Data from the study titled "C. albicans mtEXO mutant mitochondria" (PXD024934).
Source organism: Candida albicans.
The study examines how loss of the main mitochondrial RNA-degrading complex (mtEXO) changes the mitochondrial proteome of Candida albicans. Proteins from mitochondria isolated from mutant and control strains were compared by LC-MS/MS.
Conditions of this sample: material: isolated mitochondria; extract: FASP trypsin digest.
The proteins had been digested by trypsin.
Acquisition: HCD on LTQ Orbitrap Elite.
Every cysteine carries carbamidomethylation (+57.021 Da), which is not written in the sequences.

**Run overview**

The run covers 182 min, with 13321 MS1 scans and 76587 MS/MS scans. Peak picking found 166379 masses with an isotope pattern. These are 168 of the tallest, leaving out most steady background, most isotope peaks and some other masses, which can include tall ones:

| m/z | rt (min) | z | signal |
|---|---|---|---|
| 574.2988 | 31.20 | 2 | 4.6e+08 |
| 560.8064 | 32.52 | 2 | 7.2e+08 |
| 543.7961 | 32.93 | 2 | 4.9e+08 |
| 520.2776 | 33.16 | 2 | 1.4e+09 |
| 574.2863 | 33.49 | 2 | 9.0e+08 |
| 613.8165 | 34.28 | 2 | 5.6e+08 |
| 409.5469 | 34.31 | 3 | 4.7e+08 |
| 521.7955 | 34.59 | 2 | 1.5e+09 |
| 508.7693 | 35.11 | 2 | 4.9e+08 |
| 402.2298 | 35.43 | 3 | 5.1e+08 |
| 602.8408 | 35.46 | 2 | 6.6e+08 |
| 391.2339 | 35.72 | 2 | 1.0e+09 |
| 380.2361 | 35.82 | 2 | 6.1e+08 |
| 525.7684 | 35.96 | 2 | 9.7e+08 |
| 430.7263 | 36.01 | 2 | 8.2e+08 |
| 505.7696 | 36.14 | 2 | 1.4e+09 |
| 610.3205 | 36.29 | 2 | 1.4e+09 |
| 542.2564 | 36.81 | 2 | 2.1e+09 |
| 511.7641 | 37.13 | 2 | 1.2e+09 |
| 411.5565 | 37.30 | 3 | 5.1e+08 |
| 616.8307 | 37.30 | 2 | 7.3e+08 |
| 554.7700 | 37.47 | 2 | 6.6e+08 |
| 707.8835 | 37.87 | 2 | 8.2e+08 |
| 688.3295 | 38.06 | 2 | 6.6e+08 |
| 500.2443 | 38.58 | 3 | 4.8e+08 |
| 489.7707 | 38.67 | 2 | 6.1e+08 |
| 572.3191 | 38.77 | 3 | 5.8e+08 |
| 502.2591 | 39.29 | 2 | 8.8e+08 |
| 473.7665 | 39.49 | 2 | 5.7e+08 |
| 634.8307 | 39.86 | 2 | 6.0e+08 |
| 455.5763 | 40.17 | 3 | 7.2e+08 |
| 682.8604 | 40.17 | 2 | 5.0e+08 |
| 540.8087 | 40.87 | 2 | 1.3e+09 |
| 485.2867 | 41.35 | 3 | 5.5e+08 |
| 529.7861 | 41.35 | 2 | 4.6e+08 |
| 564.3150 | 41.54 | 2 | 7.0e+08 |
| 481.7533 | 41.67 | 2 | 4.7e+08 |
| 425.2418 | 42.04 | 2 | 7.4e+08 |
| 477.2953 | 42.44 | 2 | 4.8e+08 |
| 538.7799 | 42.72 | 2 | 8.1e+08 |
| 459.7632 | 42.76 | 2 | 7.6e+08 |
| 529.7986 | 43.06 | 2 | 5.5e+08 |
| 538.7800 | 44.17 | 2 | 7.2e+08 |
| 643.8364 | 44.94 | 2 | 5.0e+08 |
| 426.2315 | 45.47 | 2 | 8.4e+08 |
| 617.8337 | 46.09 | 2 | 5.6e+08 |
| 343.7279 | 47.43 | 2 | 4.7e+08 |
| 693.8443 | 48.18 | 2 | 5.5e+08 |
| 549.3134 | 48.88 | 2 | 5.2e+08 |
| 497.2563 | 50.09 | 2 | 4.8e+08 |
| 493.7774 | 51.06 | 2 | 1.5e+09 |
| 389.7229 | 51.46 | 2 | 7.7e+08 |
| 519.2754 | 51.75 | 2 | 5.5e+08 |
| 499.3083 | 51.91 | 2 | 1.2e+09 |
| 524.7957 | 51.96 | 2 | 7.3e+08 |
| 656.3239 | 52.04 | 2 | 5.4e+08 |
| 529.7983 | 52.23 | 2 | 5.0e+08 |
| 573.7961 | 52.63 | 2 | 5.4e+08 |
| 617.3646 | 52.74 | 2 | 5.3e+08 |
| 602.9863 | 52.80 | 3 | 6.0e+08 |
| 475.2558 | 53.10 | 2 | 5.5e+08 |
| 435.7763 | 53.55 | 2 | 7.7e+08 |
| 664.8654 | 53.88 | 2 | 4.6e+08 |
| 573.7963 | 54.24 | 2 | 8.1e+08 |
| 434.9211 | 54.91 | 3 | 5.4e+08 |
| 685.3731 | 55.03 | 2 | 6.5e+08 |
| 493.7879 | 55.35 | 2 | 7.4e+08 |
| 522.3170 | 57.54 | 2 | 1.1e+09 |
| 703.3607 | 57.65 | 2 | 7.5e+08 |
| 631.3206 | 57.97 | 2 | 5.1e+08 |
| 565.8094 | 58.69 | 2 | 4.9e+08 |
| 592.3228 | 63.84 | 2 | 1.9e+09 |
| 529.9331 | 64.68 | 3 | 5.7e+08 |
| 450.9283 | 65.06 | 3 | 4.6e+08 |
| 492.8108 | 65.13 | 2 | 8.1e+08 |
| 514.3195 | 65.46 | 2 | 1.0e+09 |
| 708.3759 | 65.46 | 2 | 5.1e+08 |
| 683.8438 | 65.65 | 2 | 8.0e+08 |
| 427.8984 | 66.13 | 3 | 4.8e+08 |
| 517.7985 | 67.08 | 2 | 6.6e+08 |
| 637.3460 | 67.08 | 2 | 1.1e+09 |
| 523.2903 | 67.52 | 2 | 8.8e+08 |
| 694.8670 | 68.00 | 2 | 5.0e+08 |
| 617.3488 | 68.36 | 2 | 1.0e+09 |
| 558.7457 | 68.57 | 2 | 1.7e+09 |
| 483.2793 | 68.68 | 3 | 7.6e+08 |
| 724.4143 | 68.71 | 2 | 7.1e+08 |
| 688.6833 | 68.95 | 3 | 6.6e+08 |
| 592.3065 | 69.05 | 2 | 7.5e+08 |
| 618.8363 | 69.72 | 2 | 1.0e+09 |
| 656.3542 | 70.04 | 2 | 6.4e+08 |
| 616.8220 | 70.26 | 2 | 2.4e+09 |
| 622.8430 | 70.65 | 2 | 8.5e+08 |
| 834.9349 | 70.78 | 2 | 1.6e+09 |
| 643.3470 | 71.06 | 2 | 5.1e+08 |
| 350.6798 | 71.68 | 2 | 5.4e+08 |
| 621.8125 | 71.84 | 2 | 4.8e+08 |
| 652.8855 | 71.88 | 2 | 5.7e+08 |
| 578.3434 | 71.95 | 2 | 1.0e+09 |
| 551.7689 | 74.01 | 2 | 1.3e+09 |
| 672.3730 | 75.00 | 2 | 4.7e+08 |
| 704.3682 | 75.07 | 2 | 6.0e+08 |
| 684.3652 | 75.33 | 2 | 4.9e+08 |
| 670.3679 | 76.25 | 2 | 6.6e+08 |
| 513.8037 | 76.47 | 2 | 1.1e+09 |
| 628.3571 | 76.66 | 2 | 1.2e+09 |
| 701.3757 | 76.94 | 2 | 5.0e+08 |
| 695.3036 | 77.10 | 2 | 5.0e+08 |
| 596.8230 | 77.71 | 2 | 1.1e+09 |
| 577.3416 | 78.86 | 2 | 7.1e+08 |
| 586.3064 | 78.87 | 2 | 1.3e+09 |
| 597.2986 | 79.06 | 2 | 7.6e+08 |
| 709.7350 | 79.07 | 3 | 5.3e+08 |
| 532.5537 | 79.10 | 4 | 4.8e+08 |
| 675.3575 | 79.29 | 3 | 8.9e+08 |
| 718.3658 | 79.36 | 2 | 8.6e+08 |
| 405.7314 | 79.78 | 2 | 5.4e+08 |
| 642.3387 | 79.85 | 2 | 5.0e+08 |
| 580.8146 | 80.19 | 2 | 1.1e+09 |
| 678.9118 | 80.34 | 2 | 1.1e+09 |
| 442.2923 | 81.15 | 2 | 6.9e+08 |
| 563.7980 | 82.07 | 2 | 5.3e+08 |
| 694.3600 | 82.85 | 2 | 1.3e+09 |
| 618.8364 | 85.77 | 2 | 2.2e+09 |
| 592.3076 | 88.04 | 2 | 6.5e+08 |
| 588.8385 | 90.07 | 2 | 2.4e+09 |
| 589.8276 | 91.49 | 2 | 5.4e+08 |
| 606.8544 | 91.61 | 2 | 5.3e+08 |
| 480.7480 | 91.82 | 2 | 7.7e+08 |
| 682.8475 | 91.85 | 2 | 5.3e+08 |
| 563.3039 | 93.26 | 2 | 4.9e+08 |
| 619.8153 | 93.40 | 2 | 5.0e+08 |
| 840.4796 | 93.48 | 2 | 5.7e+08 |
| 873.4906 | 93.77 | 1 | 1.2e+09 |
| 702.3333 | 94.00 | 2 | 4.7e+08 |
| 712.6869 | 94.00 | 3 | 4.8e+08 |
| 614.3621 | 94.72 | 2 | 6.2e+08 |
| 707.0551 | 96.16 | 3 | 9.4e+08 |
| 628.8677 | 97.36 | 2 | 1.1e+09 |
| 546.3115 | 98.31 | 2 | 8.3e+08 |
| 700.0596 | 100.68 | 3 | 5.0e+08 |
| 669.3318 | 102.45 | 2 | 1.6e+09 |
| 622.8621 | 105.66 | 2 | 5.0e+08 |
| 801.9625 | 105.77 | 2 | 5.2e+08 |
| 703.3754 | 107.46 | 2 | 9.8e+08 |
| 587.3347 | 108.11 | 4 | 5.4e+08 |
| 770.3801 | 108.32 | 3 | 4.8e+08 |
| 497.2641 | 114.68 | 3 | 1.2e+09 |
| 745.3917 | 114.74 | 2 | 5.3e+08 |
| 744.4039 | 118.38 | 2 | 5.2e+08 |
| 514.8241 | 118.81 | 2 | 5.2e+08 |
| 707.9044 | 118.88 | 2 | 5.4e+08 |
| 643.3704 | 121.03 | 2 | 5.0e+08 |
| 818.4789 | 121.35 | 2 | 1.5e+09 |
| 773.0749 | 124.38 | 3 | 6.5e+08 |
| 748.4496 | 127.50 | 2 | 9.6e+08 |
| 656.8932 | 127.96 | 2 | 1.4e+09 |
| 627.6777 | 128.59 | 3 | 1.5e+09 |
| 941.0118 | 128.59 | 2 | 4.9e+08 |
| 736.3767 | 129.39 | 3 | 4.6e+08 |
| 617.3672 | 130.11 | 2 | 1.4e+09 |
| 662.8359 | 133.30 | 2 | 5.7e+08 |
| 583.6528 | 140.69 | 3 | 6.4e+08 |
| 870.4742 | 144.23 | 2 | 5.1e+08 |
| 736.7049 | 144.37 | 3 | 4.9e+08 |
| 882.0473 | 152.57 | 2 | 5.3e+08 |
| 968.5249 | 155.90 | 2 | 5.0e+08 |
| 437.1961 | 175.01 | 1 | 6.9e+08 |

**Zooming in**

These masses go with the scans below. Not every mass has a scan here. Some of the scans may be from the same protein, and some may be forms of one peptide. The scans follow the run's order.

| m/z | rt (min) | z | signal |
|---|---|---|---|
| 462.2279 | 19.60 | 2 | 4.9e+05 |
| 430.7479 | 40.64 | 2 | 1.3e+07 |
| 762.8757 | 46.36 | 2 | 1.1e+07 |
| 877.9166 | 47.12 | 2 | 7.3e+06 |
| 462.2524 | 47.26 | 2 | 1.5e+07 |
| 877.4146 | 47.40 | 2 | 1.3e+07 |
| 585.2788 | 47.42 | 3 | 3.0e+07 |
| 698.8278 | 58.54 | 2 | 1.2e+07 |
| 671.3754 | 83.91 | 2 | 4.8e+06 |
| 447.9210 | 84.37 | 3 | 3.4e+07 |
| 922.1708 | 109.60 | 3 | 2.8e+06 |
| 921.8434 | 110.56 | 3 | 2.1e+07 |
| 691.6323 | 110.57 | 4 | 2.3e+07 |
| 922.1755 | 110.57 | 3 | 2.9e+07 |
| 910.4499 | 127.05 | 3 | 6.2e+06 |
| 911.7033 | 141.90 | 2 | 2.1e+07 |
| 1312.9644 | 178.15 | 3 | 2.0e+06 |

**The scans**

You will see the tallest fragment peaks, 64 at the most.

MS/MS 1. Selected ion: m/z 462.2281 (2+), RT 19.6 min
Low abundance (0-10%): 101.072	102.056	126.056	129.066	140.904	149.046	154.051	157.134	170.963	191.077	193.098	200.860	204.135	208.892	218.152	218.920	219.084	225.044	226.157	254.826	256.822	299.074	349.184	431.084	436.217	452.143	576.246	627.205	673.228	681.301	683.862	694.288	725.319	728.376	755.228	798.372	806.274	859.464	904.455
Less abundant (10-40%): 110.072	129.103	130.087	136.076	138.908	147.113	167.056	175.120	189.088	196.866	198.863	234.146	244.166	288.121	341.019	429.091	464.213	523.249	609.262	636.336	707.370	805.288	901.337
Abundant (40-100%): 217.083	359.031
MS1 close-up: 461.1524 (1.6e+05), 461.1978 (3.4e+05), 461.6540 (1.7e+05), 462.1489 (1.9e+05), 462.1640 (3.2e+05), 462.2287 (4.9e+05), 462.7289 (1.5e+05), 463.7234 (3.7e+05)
Explained peaks: y1 at 175.120 | y3 at 349.184 | y4 at 436.217 | y5 at 523.249 | y6 at 636.336 | y7 at 707.370 | b2 at 217.083 | b3 at 288.121 | a2 at 189.088 | imm. E at 102.056
Rank 1: SEALSSSSR [firm]
Source protein: Synaptobrevin homolog YKT6 (YKT6, Q5AI79)

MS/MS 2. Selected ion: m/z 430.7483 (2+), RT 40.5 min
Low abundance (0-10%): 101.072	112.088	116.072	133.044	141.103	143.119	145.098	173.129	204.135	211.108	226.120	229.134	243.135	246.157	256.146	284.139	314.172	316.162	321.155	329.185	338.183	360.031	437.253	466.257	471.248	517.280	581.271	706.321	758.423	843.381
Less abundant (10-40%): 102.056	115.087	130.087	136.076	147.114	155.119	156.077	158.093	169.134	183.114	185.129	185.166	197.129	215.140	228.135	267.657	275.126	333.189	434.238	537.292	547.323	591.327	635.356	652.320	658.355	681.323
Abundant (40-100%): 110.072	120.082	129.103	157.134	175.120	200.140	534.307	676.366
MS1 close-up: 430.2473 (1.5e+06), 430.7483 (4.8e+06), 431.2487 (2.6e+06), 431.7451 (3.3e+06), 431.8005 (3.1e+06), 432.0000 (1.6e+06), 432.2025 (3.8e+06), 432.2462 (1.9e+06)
Explained peaks: y1 at 175.120 | y2 at 246.157 | y3 at 333.189 | y4 at 434.238 | y5 at 547.323 | y6 at 676.366 | b2 at 185.129 | b3 at 314.172 | y1-NH3 at 158.093 | y3-NH3 at 316.162 | y6-H2O at 658.355 | a2 at 157.134 | imm. E at 102.056 | imm. R-NH3 at 112.088
Rank 1: ALELTSAR [firm]
Source protein: Synaptobrevin homolog YKT6 (YKT6, Q5AI79)

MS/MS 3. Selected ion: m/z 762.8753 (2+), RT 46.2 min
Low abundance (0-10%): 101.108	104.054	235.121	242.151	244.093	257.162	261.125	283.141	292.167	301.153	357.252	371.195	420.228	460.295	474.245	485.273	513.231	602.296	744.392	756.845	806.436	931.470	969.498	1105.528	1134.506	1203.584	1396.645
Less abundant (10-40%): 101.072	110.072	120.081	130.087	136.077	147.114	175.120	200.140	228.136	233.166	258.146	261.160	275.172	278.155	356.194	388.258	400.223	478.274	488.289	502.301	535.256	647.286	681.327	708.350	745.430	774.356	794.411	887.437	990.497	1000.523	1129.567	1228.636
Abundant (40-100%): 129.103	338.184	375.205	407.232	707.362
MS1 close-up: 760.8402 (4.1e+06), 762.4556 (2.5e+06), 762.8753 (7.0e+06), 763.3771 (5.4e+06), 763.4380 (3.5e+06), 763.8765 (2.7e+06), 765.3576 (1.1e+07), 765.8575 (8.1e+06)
Explained peaks: y1 at 147.114 | y2 at 278.155 | y4 at 478.274 | y9 at 990.497 | y10 at 1105.528 | y12 at 1396.645 | b2 at 292.167 | b3 at 420.228 | b4 at 535.256 | b10 at 1134.506 | y1-H2O at 129.103 | y1-NH3 at 130.087 | y2-NH3 at 261.125 | a1 at 101.108 | internal TQA-H2O at 283.141 | internal TQA at 301.153 | internal PTQAD at 513.231 | imm. Q at 101.072 | imm. M at 104.054 | imm. Y at 136.077
Rank 1: KYQDPTQADSIMK [firm]
Source protein: Synaptobrevin homolog YKT6 (YKT6, Q5AI79)

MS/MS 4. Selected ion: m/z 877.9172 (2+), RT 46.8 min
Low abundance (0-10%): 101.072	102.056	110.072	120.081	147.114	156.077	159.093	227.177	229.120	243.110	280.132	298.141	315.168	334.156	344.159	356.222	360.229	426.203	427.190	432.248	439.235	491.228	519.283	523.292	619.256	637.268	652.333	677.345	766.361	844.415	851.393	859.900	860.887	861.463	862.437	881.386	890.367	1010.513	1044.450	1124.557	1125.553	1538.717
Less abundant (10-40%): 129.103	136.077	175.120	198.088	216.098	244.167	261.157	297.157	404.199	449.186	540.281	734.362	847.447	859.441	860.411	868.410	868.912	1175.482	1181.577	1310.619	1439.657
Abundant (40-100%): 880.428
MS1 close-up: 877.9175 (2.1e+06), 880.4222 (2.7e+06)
Explained peaks: y1 at 175.120 | y3 at 439.235 | y4 at 540.281 | y5 at 677.345 | y6 at 734.362 | y7 at 847.447 | y8 at 1010.513 | y9 at 1124.557 | y10 at 1181.577 | y11 at 1310.619 | y12 at 1439.657 | b2 at 216.098 | b3 at 315.168 | b2-H2O at 198.088 | b3-H2O at 297.157 | b3-NH3 at 298.141 | b4-H2O at 426.203 | b8-NH3 at 890.367 | a1 at 101.072 | p-H2O++ at 868.410 | internal VE at 229.120 | imm. E at 102.056 | imm. H at 110.072 | imm. Y at 136.077 | p-H2O++ iso1 at 868.912 | y9 iso1 at 1125.553
Rank 1: QSVEEGNYIGHTYTR via the M+1 peak [firm]
Source protein: Synaptobrevin homolog YKT6 (YKT6, Q5AI79)

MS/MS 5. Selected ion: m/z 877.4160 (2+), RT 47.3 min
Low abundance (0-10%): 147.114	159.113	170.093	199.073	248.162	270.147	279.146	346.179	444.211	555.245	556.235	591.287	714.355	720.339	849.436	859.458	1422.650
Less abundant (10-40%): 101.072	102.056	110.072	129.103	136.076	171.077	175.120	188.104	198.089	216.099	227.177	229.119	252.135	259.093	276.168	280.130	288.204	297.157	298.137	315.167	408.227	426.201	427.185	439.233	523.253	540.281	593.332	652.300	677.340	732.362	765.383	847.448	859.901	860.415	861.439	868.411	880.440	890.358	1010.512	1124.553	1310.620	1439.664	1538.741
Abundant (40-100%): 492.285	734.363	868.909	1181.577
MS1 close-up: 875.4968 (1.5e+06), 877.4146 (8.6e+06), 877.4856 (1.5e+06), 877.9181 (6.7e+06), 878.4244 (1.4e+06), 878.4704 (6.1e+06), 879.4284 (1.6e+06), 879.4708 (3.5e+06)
Explained peaks: y1 at 175.120 | y2 at 276.168 | y3 at 439.233 | y4 at 540.281 | y5 at 677.340 | y6 at 734.363 | y7 at 847.448 | y8 at 1010.512 | y9 at 1124.553 | y10 at 1181.577 | y10++ at 591.287 | y11 at 1310.620 | y12 at 1439.664 | y12++ at 720.339 | y13 at 1538.741 | b2 at 216.099 | b3 at 315.167 | b4 at 444.211 | y4-NH3 at 523.253 | b2-H2O at 198.089 | b2-NH3 at 199.073 | b3-H2O at 297.157 | b4-H2O at 426.201 | b4-NH3 at 427.185 | b5-H2O at 555.245 | b8-NH3 at 890.358 | a1 at 101.072 | a2 at 188.104 | p-H2O++ at 868.411 | p-NH3++ at 868.909 | internal VE at 229.119 | internal EE at 259.093 | imm. E at 102.056 | imm. H at 110.072 | imm. Y at 136.076
Rank 1: QSVEEGNYIGHTYTR [firm]
Source protein: Synaptobrevin homolog YKT6 (YKT6, Q5AI79)

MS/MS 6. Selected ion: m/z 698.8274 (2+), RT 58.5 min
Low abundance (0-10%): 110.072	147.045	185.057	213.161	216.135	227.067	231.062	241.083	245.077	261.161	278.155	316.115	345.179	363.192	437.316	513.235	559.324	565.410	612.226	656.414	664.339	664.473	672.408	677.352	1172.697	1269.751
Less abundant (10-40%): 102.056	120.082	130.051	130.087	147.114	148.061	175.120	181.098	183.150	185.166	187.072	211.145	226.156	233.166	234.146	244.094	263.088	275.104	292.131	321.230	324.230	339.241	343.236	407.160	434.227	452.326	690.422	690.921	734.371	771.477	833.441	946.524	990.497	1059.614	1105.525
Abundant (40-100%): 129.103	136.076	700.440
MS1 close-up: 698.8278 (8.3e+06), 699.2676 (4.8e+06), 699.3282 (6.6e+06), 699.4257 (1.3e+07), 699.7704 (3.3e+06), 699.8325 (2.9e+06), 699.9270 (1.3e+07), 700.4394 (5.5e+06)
Compared with scan 3, this peptide measures about 128.10 Da lighter. The peaks in common include scan 3's y1, y2, y9 and y10. Shifted by that mass: that scan's b3 to 292.131 (b2 here), b4 to 407.160 (b3 here).
Explained peaks: y1 at 147.114 | y2 at 278.155 | y6 at 664.339 | y9 at 990.497 | y10 at 1105.525 | b2 at 292.131 | b3 at 407.160 | y1-H2O at 129.103 | y1-NH3 at 130.087 | b2-NH3 at 275.104 | internal PTQAD at 513.235 | imm. Y at 136.076
Rank 1: YQDPTQADSIMK [good]
Source protein: Synaptobrevin homolog YKT6 (YKT6, Q5AI79)
Probably mixed in: KPLIIVGSGVAESK [z=2] - b2 at 226.156 | y2 at 234.146 | b3 at 339.241 | y3 at 363.192 | y4 at 434.227 | b4 at 452.326 | b5 at 565.410 | y7 at 677.352 | y8 at 734.371 | y9 at 833.441 | y10 at 946.524 | y11 at 1059.614 | y12 at 1172.697 | y13 at 1269.751

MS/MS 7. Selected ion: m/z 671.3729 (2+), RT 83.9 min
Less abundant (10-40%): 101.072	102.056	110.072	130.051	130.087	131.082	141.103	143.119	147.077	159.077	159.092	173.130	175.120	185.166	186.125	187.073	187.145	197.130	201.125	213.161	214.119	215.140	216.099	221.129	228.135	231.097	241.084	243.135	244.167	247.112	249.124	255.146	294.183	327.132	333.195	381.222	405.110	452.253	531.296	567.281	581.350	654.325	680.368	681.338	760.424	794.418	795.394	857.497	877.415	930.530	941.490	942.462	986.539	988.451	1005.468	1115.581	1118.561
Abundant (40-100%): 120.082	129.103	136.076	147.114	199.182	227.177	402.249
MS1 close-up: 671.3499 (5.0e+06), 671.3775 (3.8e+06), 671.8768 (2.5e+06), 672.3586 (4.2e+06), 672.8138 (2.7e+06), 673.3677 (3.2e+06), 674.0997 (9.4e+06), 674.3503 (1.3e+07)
Explained peaks: y1 at 147.114 | y2 at 244.167 | y5 at 581.350 | y7 at 857.497 | y8 at 986.539 | y9 at 1115.581 | b2 at 227.177 | y1-H2O at 129.103 | y1-NH3 at 130.087 | a2 at 199.182 | imm. E at 102.056 | imm. H at 110.072 | imm. Y at 136.076
Rank 1: ILEEYLSLHPK [good]
Source protein: Synaptobrevin homolog YKT6 (YKT6, Q5AI79)

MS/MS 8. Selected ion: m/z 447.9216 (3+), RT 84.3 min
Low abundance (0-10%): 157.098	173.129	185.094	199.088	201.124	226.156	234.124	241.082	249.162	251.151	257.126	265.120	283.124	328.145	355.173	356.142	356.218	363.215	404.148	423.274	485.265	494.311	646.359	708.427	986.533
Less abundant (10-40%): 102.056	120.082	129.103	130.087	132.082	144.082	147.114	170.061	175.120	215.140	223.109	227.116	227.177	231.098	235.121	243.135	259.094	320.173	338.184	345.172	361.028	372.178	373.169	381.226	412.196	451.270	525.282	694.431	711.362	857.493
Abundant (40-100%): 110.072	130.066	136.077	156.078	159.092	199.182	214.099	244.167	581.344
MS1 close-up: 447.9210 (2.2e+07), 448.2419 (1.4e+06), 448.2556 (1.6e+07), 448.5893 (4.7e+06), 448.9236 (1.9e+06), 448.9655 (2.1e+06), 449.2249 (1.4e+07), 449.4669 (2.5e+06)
The same neutral mass as scan 7, at another charge and at about the same time. The peaks in common include that scan's b2, y1, y2, y5, y7 and y8.
Explained peaks: y1 at 147.114 | y2 at 244.167 | y3 at 381.226 | y4 at 494.311 | y5 at 581.344 | y6 at 694.431 | y7 at 857.493 | y8 at 986.533 | b2 at 227.177 | b3 at 356.218 | b4 at 485.265 | y1-H2O at 129.103 | y1-NH3 at 130.087 | y2-H2O at 226.156 | y3-H2O at 363.215 | a2 at 199.182 | internal SLH-H2O at 320.173 | internal SLH at 338.184 | internal LEE at 372.178 | internal LSLH at 451.270 | imm. E at 102.056 | imm. H at 110.072 | imm. Y at 136.077
Rank 1: ILEEYLSLHPK [firm]
Source protein: Synaptobrevin homolog YKT6 (YKT6, Q5AI79)

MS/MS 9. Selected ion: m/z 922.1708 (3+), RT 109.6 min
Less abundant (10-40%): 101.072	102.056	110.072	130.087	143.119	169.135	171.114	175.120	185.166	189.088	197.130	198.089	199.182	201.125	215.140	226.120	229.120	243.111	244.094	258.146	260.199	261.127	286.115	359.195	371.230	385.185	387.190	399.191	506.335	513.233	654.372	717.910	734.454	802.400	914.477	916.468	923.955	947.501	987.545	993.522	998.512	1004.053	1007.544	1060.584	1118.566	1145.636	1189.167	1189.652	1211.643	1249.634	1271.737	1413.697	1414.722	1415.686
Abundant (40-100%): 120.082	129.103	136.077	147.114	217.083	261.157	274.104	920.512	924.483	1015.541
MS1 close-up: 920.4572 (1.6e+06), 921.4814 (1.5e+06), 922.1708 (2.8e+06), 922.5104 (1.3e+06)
Explained peaks: y1 at 147.114 | y2 at 261.157 | y11 at 1271.737 | y12++ at 717.910 | y16++ at 947.501 | y17++ at 1004.053 | y18++ at 1060.584 | y20++ at 1145.636 | y21++ at 1189.167 | b2 at 217.083 | b3 at 274.104 | b4 at 387.190 | y1-H2O at 129.103 | y1-NH3 at 130.087 | b6-H2O at 513.233 | b17-NH3++ at 914.477 | b19-NH3++ at 998.512 | a2 at 189.088 | a4 at 359.195 | internal GIS at 258.146 | internal ISGI at 371.230 | imm. E at 102.056 | imm. Y at 136.077
Rank 1: SEGISGIIITDKDYPVRPAYTLINK via the M+1 peak [good]
Source protein: Synaptobrevin homolog YKT6 (YKT6, Q5AI79)

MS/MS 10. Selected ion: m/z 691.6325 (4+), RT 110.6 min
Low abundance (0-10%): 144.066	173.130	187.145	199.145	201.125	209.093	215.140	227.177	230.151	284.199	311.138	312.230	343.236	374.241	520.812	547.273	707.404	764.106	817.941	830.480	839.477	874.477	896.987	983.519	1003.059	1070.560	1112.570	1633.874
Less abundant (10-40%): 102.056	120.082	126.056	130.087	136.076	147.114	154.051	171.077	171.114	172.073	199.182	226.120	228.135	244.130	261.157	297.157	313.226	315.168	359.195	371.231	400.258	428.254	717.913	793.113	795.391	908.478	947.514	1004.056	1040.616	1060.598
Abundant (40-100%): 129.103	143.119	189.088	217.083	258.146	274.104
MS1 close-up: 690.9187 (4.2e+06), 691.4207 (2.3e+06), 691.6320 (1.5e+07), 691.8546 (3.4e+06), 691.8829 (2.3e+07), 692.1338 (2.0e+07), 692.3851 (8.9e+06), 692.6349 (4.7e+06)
Explained peaks: y1 at 147.114 | y2 at 261.157 | y3 at 374.241 | y12++ at 717.913 | y14++ at 839.477 | y15++ at 896.987 | y16++ at 947.514 | y17++ at 1004.056 | y18++ at 1060.598 | y18+++ at 707.404 | y20+++ at 764.106 | y21+++ at 793.113 | b2 at 217.083 | b3 at 274.104 | y1-H2O at 129.103 | y1-NH3 at 130.087 | y2-NH3 at 244.130 | a2 at 189.088 | internal GI-CO at 143.119 | internal GI at 171.114 | internal IS-CO at 173.130 | internal IT-CO at 187.145 | internal II-CO at 199.182 | internal IS at 201.125 | internal IT at 215.140 | internal II at 227.177 | internal IN at 228.135 | internal GIS at 258.146 | internal GII at 284.199 | internal GISG at 315.168 | internal ISGI at 371.231 | imm. E at 102.056 | imm. Y at 136.076
Rank 1: SEGISGIIITDKDYPVRPAYTLINK [firm]
Source protein: Synaptobrevin homolog YKT6 (YKT6, Q5AI79)

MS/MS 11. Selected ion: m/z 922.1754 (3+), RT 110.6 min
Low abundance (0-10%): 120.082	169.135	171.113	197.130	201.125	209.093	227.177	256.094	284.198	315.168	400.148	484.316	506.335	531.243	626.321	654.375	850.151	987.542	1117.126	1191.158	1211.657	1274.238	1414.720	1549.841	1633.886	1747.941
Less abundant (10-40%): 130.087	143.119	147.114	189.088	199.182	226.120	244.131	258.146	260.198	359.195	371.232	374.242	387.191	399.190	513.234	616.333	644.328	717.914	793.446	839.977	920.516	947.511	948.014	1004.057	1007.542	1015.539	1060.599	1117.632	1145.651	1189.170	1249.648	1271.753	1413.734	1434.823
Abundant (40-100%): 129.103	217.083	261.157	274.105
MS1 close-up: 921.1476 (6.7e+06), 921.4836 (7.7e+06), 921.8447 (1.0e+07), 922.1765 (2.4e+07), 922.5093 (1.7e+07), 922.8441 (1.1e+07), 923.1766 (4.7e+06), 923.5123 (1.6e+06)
Explained peaks: y1 at 147.114 | y2 at 261.157 | y3 at 374.242 | y11 at 1271.753 | y12 at 1434.823 | y12++ at 717.914 | y13 at 1549.841 | y16++ at 947.511 | y17++ at 1004.057 | y18++ at 1060.599 | y20++ at 1145.651 | y21++ at 1189.170 | b2 at 217.083 | b3 at 274.105 | b4 at 387.191 | b6 at 531.243 | b7 at 644.328 | y1-H2O at 129.103 | y1-NH3 at 130.087 | y2-NH3 at 244.131 | b3-H2O at 256.094 | b6-H2O at 513.234 | b7-H2O at 626.321 | a2 at 189.088 | a4 at 359.195 | a7 at 616.333 | internal GI-CO at 143.119 | internal PV-CO at 169.135 | internal GI at 171.113 | internal PV at 197.130 | internal II-CO at 199.182 | internal IS at 201.125 | internal II at 227.177 | internal GIS at 258.146 | internal GII at 284.198 | internal GISG at 315.168 | internal ISGI at 371.232 | y16++ iso1 at 948.014
Rank 1: SEGISGIIITDKDYPVRPAYTLINK via the M+1 peak [firm]
Source protein: Synaptobrevin homolog YKT6 (YKT6, Q5AI79)

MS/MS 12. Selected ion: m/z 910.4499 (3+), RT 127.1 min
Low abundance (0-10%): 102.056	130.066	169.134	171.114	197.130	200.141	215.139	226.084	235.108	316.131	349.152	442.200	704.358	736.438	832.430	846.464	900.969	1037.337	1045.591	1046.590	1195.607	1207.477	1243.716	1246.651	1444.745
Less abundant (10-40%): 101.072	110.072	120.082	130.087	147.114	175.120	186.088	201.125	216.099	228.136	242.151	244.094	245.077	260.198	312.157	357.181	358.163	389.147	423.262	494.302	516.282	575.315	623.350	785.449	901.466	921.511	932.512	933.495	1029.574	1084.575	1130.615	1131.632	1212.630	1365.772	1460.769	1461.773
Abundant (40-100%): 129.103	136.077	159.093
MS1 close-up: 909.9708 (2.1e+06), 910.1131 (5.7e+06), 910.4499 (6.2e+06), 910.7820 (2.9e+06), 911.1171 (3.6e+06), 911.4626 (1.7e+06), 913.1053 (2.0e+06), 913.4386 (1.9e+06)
Explained peaks: y1 at 147.114 | y2 at 260.198 | y3 at 423.262 | y4 at 494.302 | y5 at 623.350 | y6 at 736.438 | y8 at 921.511 | y9 at 1084.575 | y10 at 1212.630 | b3 at 389.147 | y1-H2O at 129.103 | y1-NH3 at 130.087 | y10-NH3 at 1195.607 | internal QYG at 349.152 | internal ENI at 357.181 | imm. Q at 101.072 | imm. E at 102.056 | imm. Y at 136.077 | imm. W at 159.093
Rank 1: SDWENIDKANETLQYGQLEAYLK via the M+1 peak [good]
Source protein: Synaptobrevin homolog YKT6 (YKT6, Q5AI79)

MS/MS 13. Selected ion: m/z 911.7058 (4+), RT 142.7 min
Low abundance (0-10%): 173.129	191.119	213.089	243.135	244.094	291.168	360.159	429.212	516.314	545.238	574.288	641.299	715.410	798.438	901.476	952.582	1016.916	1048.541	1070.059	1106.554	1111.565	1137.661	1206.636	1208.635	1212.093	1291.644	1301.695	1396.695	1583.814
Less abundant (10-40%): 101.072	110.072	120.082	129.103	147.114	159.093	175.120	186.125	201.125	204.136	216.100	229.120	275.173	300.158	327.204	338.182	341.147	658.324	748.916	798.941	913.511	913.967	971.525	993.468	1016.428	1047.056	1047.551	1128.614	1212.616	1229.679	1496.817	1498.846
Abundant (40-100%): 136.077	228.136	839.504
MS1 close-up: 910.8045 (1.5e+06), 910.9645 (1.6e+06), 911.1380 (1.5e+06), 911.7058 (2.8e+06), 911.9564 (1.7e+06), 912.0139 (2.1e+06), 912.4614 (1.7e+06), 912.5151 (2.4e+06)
Explained peaks: none
Rank 1: no peptide assigned
Part of the spectrum fits: INVPDFANLPPLQLGSK [z=2] - y1 at 147.114 | b2 at 228.136 | y3 at 291.168 | b3 at 327.204 | y8 at 839.504 | y9 at 952.582 | y11 at 1137.661 | y14 at 1496.817

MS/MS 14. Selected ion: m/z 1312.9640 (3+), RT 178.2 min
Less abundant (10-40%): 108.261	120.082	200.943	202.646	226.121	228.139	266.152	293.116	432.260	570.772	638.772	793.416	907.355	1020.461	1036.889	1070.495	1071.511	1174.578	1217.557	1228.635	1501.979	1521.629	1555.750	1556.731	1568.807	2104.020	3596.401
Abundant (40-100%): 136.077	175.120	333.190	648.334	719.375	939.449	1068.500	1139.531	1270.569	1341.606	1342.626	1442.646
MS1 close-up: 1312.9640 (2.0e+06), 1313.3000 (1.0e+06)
Explained peaks: none
Rank 1: unknown

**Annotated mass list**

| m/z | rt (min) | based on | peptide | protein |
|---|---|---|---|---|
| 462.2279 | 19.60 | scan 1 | SEALSSSSR | YKT6 |
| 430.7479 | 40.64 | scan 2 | ALELTSAR | YKT6 |
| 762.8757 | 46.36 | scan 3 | KYQDPTQADSIMK | YKT6 |
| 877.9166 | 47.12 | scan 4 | QSVEEGNYIGHTYTR via the M+1 peak | YKT6 |
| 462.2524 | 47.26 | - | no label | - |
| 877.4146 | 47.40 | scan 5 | QSVEEGNYIGHTYTR | YKT6 |
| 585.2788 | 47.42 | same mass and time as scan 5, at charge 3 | QSVEEGNYIGHTYTR | YKT6 |
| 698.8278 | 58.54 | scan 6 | YQDPTQADSIMK | YKT6 |
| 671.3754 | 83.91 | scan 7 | ILEEYLSLHPK | YKT6 |
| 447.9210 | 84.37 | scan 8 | ILEEYLSLHPK | YKT6 |
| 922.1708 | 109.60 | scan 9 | SEGISGIIITDKDYPVRPAYTLINK via the M+1 peak | YKT6 |
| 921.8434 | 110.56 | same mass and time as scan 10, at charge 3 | SEGISGIIITDKDYPVRPAYTLINK | YKT6 |
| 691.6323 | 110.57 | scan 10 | SEGISGIIITDKDYPVRPAYTLINK | YKT6 |
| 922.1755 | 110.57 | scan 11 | SEGISGIIITDKDYPVRPAYTLINK via the M+1 peak | YKT6 |
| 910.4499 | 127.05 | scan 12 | SDWENIDKANETLQYGQLEAYLK via the M+1 peak | YKT6 |
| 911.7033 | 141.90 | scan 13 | no label | - |
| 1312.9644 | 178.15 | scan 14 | no label | - |

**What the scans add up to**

- Scans 1, 2, 3, 4, 5, 6, 7, 8, 9, 10, 11 and 12: 8 peptides of Synaptobrevin homolog YKT6 (YKT6, Q5AI79). These scans cover residues 16-23, 57-143 and 176-184 of its 200 residues.